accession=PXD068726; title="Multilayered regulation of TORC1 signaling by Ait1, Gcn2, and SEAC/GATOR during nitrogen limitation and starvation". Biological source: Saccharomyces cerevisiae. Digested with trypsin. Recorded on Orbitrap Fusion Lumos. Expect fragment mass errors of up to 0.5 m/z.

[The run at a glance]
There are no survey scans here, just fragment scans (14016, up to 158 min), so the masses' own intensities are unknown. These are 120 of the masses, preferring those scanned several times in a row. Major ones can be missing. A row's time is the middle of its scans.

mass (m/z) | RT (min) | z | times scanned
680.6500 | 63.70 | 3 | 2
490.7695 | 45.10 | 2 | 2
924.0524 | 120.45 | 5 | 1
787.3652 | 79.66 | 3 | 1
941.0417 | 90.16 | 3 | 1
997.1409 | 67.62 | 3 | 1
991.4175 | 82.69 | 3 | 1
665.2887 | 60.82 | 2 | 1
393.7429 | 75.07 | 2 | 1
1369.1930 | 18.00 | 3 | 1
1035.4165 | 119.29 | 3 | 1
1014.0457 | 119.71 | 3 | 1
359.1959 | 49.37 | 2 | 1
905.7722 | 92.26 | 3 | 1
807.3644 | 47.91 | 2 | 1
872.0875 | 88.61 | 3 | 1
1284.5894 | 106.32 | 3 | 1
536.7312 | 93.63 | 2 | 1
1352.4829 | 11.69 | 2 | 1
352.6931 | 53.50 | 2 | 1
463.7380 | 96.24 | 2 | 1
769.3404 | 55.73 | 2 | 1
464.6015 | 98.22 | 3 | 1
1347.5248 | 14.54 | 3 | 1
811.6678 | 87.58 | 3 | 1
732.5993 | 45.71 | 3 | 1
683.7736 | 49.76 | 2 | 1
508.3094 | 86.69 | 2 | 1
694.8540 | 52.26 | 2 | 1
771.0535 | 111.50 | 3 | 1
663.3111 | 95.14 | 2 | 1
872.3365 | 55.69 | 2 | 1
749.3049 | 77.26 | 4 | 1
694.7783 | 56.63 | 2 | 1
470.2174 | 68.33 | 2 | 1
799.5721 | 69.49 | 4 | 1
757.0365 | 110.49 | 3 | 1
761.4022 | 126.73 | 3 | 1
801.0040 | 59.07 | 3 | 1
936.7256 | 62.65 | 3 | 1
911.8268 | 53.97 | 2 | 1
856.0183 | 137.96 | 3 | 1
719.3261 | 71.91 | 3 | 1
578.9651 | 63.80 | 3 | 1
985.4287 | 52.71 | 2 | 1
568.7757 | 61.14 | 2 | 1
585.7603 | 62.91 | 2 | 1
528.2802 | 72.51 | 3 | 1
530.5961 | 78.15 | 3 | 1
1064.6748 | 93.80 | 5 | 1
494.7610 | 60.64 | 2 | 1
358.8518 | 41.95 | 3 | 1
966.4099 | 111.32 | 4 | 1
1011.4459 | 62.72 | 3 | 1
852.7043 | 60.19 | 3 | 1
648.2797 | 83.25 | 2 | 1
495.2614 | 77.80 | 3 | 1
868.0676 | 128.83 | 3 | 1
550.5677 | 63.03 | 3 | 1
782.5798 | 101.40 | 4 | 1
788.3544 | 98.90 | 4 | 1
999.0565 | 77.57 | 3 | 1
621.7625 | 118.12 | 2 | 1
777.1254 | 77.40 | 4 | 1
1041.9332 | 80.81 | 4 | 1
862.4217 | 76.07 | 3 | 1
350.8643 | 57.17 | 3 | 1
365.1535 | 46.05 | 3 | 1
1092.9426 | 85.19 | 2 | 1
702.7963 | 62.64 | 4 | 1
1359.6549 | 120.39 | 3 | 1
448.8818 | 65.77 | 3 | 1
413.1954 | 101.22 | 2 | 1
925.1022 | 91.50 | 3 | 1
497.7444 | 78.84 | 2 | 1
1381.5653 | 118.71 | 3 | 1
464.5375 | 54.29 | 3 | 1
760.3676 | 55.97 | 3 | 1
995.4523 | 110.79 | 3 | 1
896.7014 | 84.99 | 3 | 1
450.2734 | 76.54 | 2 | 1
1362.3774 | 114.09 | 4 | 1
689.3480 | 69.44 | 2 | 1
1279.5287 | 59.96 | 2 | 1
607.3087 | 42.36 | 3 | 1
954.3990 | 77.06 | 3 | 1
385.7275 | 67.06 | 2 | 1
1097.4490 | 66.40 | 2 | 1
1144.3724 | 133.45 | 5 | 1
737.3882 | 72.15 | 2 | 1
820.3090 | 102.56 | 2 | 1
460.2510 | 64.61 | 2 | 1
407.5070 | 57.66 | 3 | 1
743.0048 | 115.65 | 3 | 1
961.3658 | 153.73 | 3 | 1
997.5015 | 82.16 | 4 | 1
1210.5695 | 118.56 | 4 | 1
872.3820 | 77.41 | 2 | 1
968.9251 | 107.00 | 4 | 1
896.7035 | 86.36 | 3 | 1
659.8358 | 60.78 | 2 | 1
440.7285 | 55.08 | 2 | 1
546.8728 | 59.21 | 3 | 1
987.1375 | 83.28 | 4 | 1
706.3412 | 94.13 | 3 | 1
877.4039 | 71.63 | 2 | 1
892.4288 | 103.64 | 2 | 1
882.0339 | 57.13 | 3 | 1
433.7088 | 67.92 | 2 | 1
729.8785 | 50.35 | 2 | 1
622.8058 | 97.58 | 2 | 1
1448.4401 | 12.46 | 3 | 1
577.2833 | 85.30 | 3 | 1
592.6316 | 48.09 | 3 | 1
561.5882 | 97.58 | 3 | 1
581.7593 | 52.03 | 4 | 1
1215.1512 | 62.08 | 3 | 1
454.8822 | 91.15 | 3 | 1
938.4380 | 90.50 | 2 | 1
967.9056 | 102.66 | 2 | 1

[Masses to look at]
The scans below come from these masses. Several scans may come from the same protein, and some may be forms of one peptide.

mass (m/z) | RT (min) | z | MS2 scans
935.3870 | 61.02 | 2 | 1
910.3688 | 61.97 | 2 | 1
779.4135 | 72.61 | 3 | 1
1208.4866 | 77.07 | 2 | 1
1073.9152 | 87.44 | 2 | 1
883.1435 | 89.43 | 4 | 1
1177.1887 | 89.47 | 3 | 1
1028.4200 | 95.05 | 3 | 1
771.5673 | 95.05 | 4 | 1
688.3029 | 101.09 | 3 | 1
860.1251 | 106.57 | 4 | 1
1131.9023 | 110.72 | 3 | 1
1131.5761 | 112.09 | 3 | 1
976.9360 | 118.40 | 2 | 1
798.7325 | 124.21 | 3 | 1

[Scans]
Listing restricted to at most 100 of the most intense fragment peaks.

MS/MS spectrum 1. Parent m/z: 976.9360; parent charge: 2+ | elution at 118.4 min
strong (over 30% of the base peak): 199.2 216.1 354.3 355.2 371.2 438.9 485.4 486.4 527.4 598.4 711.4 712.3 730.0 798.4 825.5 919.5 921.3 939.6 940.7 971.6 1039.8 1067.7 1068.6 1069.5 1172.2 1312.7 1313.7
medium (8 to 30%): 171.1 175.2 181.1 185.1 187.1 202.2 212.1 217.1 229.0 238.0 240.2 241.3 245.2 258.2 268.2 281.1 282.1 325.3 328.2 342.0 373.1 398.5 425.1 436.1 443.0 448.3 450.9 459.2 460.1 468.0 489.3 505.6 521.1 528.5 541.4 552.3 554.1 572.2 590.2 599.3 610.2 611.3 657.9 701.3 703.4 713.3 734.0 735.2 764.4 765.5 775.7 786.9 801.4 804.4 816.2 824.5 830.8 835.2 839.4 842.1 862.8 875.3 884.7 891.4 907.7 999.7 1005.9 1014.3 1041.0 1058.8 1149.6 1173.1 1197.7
Fragment assignments: 175.2: y1 +R | 371.2: y3 +PV | 485.4: y4 +N | 598.4: y5 +I | 711.4: y6 +I | 824.5: y7 +I | 939.6: y8 +D | 1068.6: y9 +E | 1197.7: y10 +E | 1312.7: y11 +D | 216.1: b2 +SQ | 1014.3: b8 | 328.2: b3-NH3 | 599.3: y5 13C | 940.7: y8 13C | 1069.5: y9 13C | 1313.7: y11 13C
Match: SQES[+79.9663]EDEEDIIINPVR
P(correct): 0.95
Alternative assignments: S[+79.9663]QESEDEEDIIINPVR (0.05)
From: Protein SIC1 (SIC1, P38634)

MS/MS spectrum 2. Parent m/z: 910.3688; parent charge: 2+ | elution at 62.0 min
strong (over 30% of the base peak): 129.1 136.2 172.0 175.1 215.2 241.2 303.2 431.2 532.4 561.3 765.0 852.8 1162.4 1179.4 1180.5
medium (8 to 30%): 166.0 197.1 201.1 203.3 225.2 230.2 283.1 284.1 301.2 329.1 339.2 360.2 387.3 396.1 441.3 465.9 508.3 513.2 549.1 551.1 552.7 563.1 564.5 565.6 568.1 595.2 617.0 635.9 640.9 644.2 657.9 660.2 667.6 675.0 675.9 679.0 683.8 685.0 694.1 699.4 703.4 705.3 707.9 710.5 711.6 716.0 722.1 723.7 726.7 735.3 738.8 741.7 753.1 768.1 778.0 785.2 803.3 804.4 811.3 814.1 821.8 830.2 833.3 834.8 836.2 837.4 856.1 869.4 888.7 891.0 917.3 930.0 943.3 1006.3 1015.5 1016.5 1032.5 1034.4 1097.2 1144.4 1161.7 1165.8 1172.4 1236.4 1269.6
Fragment assignments: 175.1: y1 +R | 303.2: y2 +K | 532.4: y4 +ND | 814.1: y6 +S[+79.9663]D | 1015.5: y8 +NS | 508.3: y8 2+ | 1006.3: b9 | 803.3: y7-H3PO4 | 917.3: y8-H3PO4 | 1032.5: y9-H3PO4 | 1179.4: y10-H3PO4 | 225.2: b2-H2O | 339.2: b3-H2O | 396.1: b4-H2O | 215.2: a2 | 329.1: a3 | 1180.5: y10-H3PO4 13C
Match: EINGEFDNSS[+79.9663]DNDKR
P(correct): 0.80
Alternative assignments: EINGEFDNS[+79.9663]SDNDKR (0.15)
From: U3 small nucleolar RNA-associated protein 14 (UTP14, Q04500)

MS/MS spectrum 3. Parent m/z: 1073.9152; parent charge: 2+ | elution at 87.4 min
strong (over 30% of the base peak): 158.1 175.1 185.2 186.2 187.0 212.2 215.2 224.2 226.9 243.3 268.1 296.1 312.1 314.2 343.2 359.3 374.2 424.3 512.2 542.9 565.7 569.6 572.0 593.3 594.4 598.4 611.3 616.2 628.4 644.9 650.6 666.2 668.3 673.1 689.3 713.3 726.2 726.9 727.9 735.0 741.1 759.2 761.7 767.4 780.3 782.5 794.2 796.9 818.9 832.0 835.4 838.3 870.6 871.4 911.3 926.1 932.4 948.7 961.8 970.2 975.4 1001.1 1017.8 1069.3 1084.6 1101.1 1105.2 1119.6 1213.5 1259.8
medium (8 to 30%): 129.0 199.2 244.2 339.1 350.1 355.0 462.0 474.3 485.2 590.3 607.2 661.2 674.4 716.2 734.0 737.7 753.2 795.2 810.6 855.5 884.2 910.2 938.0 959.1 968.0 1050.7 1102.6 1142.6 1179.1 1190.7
Fragment assignments: 175.1: y1 +R | 359.3: y3 +IA | 474.3: y4 +D | 611.3: y5 +H | 855.5: y7 +ED | 1084.6: y9 +DN | 542.9: y9 2+ | 1213.5: y10 +E | 607.2: y10 2+ | 832.0: y13 2+ +S[+79.9663]S[+79.9663]D | 243.3: b2 +EL | 314.2: b3 +A | 835.4: b8-H3PO4 | 215.2: a2
Match: ELAAVS[+79.9663]S[+79.9663]DEDNEDHDIAR as its M+1 isotope
P(correct): 0.99
From: U3 small nucleolar RNA-associated protein 14 (UTP14, Q04500)

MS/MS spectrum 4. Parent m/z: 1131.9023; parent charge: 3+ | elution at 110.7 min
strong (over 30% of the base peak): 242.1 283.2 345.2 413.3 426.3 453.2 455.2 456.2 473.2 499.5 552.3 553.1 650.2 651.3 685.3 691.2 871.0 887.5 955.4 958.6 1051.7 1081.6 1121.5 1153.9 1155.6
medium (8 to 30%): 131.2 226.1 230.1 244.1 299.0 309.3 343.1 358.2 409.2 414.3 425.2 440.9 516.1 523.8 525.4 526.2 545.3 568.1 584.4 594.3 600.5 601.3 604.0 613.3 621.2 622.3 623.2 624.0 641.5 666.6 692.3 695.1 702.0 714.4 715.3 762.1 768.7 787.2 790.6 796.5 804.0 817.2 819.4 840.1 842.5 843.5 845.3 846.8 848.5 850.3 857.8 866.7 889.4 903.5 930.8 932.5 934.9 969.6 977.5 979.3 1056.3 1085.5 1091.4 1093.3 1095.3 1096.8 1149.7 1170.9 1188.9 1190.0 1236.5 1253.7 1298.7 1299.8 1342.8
Fragment assignments: 345.2: y3 +PTK | 473.2: y4 +Q | 601.3: y5 +Q | 714.4: y6 +I | 842.5: y7 +Q | 955.4: y8 +L | 1342.8: y12 | 358.2: b3 +RNS | 1091.4: b10 | 230.1: y2-H2O | 1253.7: y11-H2O | 552.3: b5-H2O | 1121.5: b12-H3PO4 | 790.6: b18-H3PO4 2+ | 977.5: b22-H3PO4 2+ | 453.2: b8 2+ or b4-H2O | 553.1: b5-H2O 13C | 843.5: y7 13C
Match: RNSIVPAS[+79.9663]AN[+0.9840]GAASAAASATTTATNTLQIQQPTK
P(correct): 0.85
From: Transcription factor SFP1 (SFP1, P32432)

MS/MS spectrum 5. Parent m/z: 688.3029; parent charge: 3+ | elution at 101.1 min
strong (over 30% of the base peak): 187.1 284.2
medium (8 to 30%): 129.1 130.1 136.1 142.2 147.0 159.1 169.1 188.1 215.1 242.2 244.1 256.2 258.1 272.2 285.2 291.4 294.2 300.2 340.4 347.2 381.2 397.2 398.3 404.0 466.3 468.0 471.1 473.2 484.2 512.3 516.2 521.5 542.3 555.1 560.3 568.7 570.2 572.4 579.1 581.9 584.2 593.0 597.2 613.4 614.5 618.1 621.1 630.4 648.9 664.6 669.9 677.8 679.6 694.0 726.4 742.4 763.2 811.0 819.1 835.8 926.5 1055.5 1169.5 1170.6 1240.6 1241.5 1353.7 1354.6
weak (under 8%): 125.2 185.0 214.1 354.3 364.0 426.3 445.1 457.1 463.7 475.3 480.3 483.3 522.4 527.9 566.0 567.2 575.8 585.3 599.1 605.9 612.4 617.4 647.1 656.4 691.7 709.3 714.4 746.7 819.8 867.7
Fragment assignments: 147.0: y1 +K | 347.2: y3 +TV | 484.2: y4 +H | 613.4: y5 +E | 742.4: y6 +E | 669.9: y11 2+ | 726.4: y12 2+ +L | 579.1: y14 3+ +PW | 215.1: b2 +DV | 426.3: b4 +NP | 129.1: y1-H2O | 130.1: y1-NH3 | 466.3: y4-H2O | 463.7: y8-H3PO4 2+ | 1169.5: y10-H3PO4 | 187.1: a2 | 819.1: y13 2+ or y14-H3PO4 2+ | 159.1: imm. W
Match: DVNPWLANES[+79.9663]DEEHTVK
P(correct): 0.99
From: U3 small nucleolar RNA-associated protein 14 (UTP14, Q04500)

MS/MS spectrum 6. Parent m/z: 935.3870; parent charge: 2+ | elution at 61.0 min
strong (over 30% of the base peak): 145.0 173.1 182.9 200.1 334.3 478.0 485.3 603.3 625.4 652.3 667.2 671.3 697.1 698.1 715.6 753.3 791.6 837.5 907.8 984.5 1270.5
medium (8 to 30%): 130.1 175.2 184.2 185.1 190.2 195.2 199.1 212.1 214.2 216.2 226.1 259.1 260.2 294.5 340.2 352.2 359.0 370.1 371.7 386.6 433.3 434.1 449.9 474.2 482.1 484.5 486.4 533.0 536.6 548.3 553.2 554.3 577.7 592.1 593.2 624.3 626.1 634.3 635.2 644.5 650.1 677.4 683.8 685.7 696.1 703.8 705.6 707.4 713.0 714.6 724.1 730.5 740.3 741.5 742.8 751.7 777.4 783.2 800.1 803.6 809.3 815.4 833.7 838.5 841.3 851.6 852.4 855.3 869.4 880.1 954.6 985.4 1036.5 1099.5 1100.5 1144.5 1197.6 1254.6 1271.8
Fragment assignments: 260.2: y2 +LK | 485.3: y4 +PQ | 652.3: y5 +S[+79.9663] | 1197.6: y10 | 173.1: b2 +TA | 130.1: y1-NH3 | 554.3: y5-H3PO4 | 634.3: y5-H2O | 625.4: y6-H3PO4 | 740.3: y7-H3PO4 | 869.4: y8-H3PO4 | 984.5: y9-H3PO4 | 1099.5: y10-H3PO4 | 1270.5: y12-H3PO4 | 145.0: a2 | 474.2: a5 | 370.1: b4-H2O or y3-H2O | 486.4: y4 13C | 985.4: y9-H3PO4 13C
Match: TAQSNGNDDEDAS[+79.9663]PQLK
P(correct): 0.99
From: U3 small nucleolar RNA-associated protein 14 (UTP14, Q04500)

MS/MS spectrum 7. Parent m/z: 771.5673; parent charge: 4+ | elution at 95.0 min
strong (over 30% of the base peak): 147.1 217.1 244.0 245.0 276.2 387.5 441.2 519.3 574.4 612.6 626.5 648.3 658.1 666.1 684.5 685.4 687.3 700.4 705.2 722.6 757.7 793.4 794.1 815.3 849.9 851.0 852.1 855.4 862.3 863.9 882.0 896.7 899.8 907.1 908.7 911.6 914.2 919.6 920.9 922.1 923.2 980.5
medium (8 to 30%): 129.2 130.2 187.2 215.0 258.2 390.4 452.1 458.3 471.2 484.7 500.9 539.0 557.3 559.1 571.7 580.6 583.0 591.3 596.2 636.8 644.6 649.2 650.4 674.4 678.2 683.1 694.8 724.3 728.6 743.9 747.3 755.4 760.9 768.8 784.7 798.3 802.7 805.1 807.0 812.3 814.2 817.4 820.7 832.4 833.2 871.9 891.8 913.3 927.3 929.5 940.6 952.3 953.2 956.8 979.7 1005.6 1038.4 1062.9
Fragment assignments: 147.1: y1 +K | 276.2: y2 +E | 519.3: y4 +NE | 648.3: y5 +E | 862.3: y7 +DV | 899.8: y15 2+ | 245.0: b2 +ML | 920.9: b15 2+ | 258.2: y2-H2O | 929.5: b8-H3PO4 | 871.9: b15-H3PO4 2+ | 217.1: a2 | 649.2: y5 13C
Match: MLDRNS[+79.9663]DDEEDGRVQTLS[+79.9663]DVENEEK
P(correct): 0.70
Alternative assignments: MLDRNS[+79.9663]DDEEDGRVQT[+79.9663]LSDVENEEK (0.25)
From: U3 small nucleolar RNA-associated protein 14 (UTP14, Q04500)

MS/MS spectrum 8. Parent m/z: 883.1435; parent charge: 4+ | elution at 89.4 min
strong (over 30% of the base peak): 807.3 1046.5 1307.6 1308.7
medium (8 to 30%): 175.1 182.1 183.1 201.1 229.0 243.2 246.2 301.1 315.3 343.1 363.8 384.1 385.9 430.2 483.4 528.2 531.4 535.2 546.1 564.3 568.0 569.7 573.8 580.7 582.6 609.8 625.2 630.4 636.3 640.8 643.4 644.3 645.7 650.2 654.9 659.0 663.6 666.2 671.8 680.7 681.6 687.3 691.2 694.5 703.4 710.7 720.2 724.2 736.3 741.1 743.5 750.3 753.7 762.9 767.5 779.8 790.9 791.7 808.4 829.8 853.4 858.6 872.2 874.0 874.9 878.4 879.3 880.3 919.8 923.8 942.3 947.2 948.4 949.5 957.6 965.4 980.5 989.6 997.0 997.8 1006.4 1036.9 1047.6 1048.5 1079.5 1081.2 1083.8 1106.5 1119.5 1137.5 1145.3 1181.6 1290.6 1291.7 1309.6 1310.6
Fragment assignments: 175.1: y1 +R | 535.2: y5 | 636.3: y6 +T | 750.3: y7 +N | 807.3: y8 +G | 878.4: y9 +A | 965.4: y10 +S | 483.4: y10 2+ | 1079.5: y11 +N | 1307.6: y13 +PM | 923.8: y17 2+ | 301.1: b2 +HY | 384.1: b6 2+ | 880.3: b7 +I | 343.1: y3-H2O | 430.2: b3 or y4-H2O | 808.4: y8 13C | 879.3: y9 13C | 1308.7: y13 13C
Match: HYEEAHISTSPNTTNMS[+79.9663]QIPMNSAGNTSSSVR as its M+1 isotope
P(correct): 0.45
Alternative assignments: HYEEAHISTS[+79.9663]PNTTNMSQIPMNSAGNTSSSVR as its M+1 isotope (0.30); HYEEAHIST[+79.9663]SPNTTNMSQIPMNSAGNTSSSVR as its M+1 isotope (0.05); HYEEAHIS[+79.9663]TSPNTTNMSQIPMNSAGNTSSSVR as its M+1 isotope (0.05)
From: Transcription factor SFP1 (SFP1, P32432)

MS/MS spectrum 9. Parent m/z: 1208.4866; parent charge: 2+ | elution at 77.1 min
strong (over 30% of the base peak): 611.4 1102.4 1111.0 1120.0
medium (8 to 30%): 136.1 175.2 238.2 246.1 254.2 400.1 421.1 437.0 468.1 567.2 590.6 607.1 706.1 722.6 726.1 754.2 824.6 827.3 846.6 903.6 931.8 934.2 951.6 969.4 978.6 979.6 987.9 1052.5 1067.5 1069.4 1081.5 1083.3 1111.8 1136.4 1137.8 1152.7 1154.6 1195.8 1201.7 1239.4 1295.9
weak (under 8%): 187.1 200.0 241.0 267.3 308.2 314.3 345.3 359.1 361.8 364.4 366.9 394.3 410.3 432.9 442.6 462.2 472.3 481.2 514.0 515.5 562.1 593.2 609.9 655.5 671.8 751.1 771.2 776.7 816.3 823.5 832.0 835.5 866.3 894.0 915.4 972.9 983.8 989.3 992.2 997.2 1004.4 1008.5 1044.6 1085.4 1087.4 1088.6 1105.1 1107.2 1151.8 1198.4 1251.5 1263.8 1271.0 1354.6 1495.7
Fragment assignments: 175.2: y1 +R | 246.1: y2 +A | 359.1: y3 +I | 611.4: y5 +HD | 969.4: y8 +NED | 1495.7: y12 | 400.1: b3 +NRE | 655.5: b6 +LAA | 754.2: b7 +V | 1088.6: b9 +S[+79.9663]S[+79.9663] | 1067.5: y9-NH3 | 1102.4: y19-H3PO4 2+ | 254.2: b2-NH3 | 567.2: b5-NH3 | 823.5: b8-H3PO4
Match: NRELAAVS[+79.9663]S[+79.9663]DEDNEDHDIAR
P(correct): 0.99
From: U3 small nucleolar RNA-associated protein 14 (UTP14, Q04500)

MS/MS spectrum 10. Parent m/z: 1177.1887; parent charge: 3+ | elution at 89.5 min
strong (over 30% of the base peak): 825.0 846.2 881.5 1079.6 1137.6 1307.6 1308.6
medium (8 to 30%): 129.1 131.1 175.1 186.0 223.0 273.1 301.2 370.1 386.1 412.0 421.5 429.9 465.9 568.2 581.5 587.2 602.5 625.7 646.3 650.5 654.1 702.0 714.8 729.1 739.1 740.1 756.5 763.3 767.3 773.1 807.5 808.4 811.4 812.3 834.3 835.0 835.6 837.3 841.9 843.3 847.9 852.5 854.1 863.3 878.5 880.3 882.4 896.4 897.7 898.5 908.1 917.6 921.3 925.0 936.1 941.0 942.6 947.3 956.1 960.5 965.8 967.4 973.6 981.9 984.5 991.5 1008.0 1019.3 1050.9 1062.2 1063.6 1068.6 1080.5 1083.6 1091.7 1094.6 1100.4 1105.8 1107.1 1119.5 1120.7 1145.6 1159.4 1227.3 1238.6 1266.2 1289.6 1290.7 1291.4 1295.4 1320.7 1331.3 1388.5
Fragment assignments: 175.1: y1 +R | 807.5: y8 | 878.5: y9 +A | 1079.6: y11 +NS | 1307.6: y13 +PM | 941.0: y18 2+ | 301.2: b2 +HY | 767.3: b6 | 880.3: b7 +I | 967.4: b8 +S | 1068.6: b9 +T | 825.0: b14 2+ | 1289.6: y13-H2O | 1137.6: b10-H3PO4 | 273.1: a2 | 947.3: b16 2+ or y10-H2O | 1080.5: y11 13C | 1308.6: y13 13C
Match: HYEEAHISTS[+79.9663]PNTTNMSQIPMNSAGNTSSSVR as its M+1 isotope
P(correct): 0.65
Alternative assignments: HYEEAHISTSPNT[+79.9663]TNMSQIPMNSAGNTSSSVR as its M+1 isotope (0.10); HYEEAHISTSPNTTNMS[+79.9663]QIPMNSAGNTSSSVR as its M+1 isotope (0.05); HYEEAHISTSPNTT[+79.9663]NMSQIPMNSAGNTSSSVR as its M+1 isotope (0.05)
From: Transcription factor SFP1 (SFP1, P32432)

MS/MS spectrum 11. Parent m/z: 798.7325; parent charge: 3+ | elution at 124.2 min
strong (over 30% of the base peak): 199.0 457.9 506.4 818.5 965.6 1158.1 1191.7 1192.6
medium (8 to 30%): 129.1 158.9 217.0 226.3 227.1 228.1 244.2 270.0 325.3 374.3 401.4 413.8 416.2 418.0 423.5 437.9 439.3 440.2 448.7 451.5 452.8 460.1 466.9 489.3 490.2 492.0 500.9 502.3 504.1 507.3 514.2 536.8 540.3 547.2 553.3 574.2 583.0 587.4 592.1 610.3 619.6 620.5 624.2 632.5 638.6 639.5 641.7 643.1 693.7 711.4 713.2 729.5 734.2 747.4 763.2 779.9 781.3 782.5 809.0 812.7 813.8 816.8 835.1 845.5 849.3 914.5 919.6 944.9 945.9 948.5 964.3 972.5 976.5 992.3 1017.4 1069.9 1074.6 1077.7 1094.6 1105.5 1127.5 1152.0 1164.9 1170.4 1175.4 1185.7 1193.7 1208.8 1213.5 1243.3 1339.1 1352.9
Fragment assignments: 506.4: y4 | 619.6: y5 +L | 818.5: y7 +AQ | 965.6: y8 +F | 1094.6: y9 +E | 1191.7: y10 +P | 729.5: y6-H2O | 325.3: b4-H3PO4 | 553.3: b11-H3PO4 2+ | 502.3: b5-H2O or b9 2+ | 747.4: y6 or a7 | 507.3: y4 13C
Match: SAPS[+79.9663]PVRNNSLPEFAQLPSFR
P(correct): 0.90
Alternative assignments: SAPSPVRNNS[+79.9663]LPEFAQLPSFR (0.05)
From: Transcription factor PDR1 (PDR1, P12383)

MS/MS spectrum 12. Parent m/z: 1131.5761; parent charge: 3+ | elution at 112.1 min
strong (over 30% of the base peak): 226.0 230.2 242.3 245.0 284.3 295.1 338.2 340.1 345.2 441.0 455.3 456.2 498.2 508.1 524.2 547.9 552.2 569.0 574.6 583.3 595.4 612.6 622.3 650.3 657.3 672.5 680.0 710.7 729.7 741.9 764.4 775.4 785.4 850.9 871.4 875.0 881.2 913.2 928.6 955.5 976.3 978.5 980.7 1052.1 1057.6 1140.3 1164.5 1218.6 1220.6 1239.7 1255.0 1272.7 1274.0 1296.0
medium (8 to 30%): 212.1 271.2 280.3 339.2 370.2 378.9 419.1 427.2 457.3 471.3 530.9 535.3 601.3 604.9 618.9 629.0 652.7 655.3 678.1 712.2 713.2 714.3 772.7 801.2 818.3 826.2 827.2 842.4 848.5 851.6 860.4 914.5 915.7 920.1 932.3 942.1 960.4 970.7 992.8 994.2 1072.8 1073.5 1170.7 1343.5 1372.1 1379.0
Compared with scan 4, the neutral mass is about 0.98 Da lighter. Recurring here: that scan's y3, y5, y7 and y8.
Fragment assignments: 345.2: y3 +PTK | 601.3: y5 +QQ | 842.4: y7 +QI | 955.5: y8 +L | 1170.7: y10 +NT | 1372.1: y29 2+ | 271.2: b2 +RN | 650.3: b5 +S[+79.9663]IV | 818.3: b7 +PA | 976.3: b9 +SA | 1218.6: b12 +NGA | 340.1: b3-H3PO4 | 552.2: b5-H3PO4 | 1073.5: b10-NH3
Match: RNS[+79.9663]IVPASANGAASAAASATTTATNTLQIQQPTK
P(correct): 0.98
From: Transcription factor SFP1 (SFP1, P32432)

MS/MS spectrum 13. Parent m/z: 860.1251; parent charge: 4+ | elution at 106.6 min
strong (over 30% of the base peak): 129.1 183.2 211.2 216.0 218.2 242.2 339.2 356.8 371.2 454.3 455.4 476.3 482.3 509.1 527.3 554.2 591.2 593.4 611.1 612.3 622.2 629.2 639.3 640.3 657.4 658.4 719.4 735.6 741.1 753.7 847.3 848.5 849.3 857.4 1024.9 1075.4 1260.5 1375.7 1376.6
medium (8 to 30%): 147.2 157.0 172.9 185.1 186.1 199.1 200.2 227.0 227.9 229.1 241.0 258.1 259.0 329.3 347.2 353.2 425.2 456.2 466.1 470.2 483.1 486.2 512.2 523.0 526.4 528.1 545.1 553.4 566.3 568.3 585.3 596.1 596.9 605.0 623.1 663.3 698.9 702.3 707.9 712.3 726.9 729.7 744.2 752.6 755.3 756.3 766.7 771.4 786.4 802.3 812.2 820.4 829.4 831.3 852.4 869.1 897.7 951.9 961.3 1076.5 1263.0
Fragment assignments: 147.2: y1 +K | 218.2: y2 +A | 347.2: y3 +E | 476.3: y4 +E | 591.2: y5 +D | 719.4: y6 +Q | 847.3: y7 +Q | 961.3: y8 +N | 1075.4: y9 +N | 1260.5: y11 +GQ | 1375.7: y12 +D | 857.4: y15 2+ +PLQ | 216.0: b2 +TN | 657.4: b7 | 129.1: y1-H2O | 200.2: y2-H2O | 702.3: y6-NH3 | 829.4: y7-H2O | 199.1: b2-NH3 | 852.4: b9-NH3 | 1076.5: y9 13C
Match: TNAEGAIIVEEES[+79.9663]DGEPLQDGQNNQQDEEAK
P(correct): 0.99
From: U3 small nucleolar RNA-associated protein 14 (UTP14, Q04500)

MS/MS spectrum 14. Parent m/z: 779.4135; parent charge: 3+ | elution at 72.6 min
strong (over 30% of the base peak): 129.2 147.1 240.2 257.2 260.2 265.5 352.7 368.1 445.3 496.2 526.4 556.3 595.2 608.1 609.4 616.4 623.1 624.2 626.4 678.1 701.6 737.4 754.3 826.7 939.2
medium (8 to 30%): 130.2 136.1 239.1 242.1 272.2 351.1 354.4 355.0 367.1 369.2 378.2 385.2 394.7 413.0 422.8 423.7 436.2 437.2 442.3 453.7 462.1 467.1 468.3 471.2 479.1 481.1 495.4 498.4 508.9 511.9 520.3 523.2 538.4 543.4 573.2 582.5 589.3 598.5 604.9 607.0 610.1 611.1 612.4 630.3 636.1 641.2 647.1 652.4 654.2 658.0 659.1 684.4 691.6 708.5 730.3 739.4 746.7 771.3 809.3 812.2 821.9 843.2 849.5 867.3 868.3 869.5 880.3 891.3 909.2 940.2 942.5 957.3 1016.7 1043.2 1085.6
Fragment assignments: 147.1: y1 +K | 260.2: y2 +L | 445.3: y4 +NA | 573.2: y5 +Q | 701.6: y6 +Q | 957.3: y8 +QQ | 1085.6: y9 +Q | 543.4: y9 2+ | 257.2: b2 +QQ | 385.2: b3 +Q | 641.2: b5 +QQ | 626.4: b10 2+ | 684.4: y6-NH3 | 239.1: b2-H2O | 849.5: b7-H2O | 129.2: y1-H2O or b2 2+ | 754.3: b6 or b12 2+
Match: QQQQQLLQQQQQQQQNALK
P(correct): 0.99
From: Enhancer of polycomb-like protein 1 (EPL1, P43572)

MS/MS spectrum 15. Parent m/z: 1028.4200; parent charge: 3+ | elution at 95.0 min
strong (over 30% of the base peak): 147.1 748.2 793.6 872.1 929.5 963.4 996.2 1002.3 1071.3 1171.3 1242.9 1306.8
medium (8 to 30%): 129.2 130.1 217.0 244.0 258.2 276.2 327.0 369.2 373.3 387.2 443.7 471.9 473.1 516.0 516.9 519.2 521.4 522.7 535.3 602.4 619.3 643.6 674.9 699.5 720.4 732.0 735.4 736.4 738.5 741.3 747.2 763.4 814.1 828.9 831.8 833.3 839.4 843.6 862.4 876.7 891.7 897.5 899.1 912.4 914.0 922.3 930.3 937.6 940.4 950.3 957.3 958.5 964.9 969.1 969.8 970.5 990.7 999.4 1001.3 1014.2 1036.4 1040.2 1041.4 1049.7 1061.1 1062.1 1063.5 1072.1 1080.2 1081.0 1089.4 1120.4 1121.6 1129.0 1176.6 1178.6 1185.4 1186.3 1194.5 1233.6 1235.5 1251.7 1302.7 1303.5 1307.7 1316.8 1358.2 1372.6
Fragment assignments: 147.1: y1 +K | 276.2: y2 +E | 519.2: y4 +NE | 862.4: y7 +DVE | 814.1: y13 2+ | 912.4: b7 | 387.2: y3-H2O | 793.6: y14-H3PO4 2+ | 929.5: b8-H3PO4 | 872.1: b15-H3PO4 2+ | 643.6: y16 3+ or b10 2+ | 747.2: y6 or b19-H3PO4 3+ | 996.2: p-H3PO4 3+ | 930.3: b8-H3PO4 13C
Match: MLDRNS[+79.9663]DDEEDGRVQTLS[+79.9663]DVENEEK
P(correct): 0.85
Alternative assignments: MLDRNS[+79.9663]DDEEDGRVQT[+79.9663]LSDVENEEK (0.10)
From: U3 small nucleolar RNA-associated protein 14 (UTP14, Q04500)

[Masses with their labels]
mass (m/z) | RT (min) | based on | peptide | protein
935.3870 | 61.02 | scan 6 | TAQSNGNDDEDAS[+79.9663]PQLK | UTP14
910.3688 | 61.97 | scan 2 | EINGEFDNSS[+79.9663]DNDKR (site uncertain) | UTP14
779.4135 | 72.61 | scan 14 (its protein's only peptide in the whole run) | QQQQQLLQQQQQQQQNALK | EPL1 (rests on one peptide)
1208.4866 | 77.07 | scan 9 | NRELAAVS[+79.9663]S[+79.9663]DEDNEDHDIAR | UTP14
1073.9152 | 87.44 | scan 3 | ELAAVS[+79.9663]S[+79.9663]DEDNEDHDIAR as its M+1 isotope | UTP14
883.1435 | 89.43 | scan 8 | HYEEAHISTSPNTTNMS[+79.9663]QIPMNSAGNTSSSVR as its M+1 isotope (site uncertain) | SFP1
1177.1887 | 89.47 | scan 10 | HYEEAHISTS[+79.9663]PNTTNMSQIPMNSAGNTSSSVR as its M+1 isotope (site uncertain) | SFP1
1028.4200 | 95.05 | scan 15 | MLDRNS[+79.9663]DDEEDGRVQTLS[+79.9663]DVENEEK (site uncertain) | UTP14
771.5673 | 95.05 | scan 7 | MLDRNS[+79.9663]DDEEDGRVQTLS[+79.9663]DVENEEK (site uncertain) | UTP14
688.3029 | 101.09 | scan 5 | DVNPWLANES[+79.9663]DEEHTVK | UTP14
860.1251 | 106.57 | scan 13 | TNAEGAIIVEEES[+79.9663]DGEPLQDGQNNQQDEEAK | UTP14
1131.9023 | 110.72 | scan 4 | RNSIVPAS[+79.9663]AN[+0.9840]GAASAAASATTTATNTLQIQQPTK | SFP1
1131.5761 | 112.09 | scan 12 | RNS[+79.9663]IVPASANGAASAAASATTTATNTLQIQQPTK | SFP1
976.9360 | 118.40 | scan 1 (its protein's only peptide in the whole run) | SQES[+79.9663]EDEEDIIINPVR (site uncertain) | SIC1 (rests on one peptide)
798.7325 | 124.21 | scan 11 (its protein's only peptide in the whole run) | SAPS[+79.9663]PVRNNSLPEFAQLPSFR (site uncertain) | PDR1 (rests on one peptide)

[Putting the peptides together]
- Scans 2, 3, 5, 6, 7, 9, 13 and 15: 7 peptides of U3 small nucleolar RNA-associated protein 14 (UTP14, Q04500). These scans cover residues 26-40, 139-155, 416-435, 483-507 and 628-675 of its 899 residues.
- Scans 4, 8, 10 and 12: 2 peptides of Transcription factor SFP1 (SFP1, P32432). These scans cover residues 134-167 and 219-250 of its 683 residues.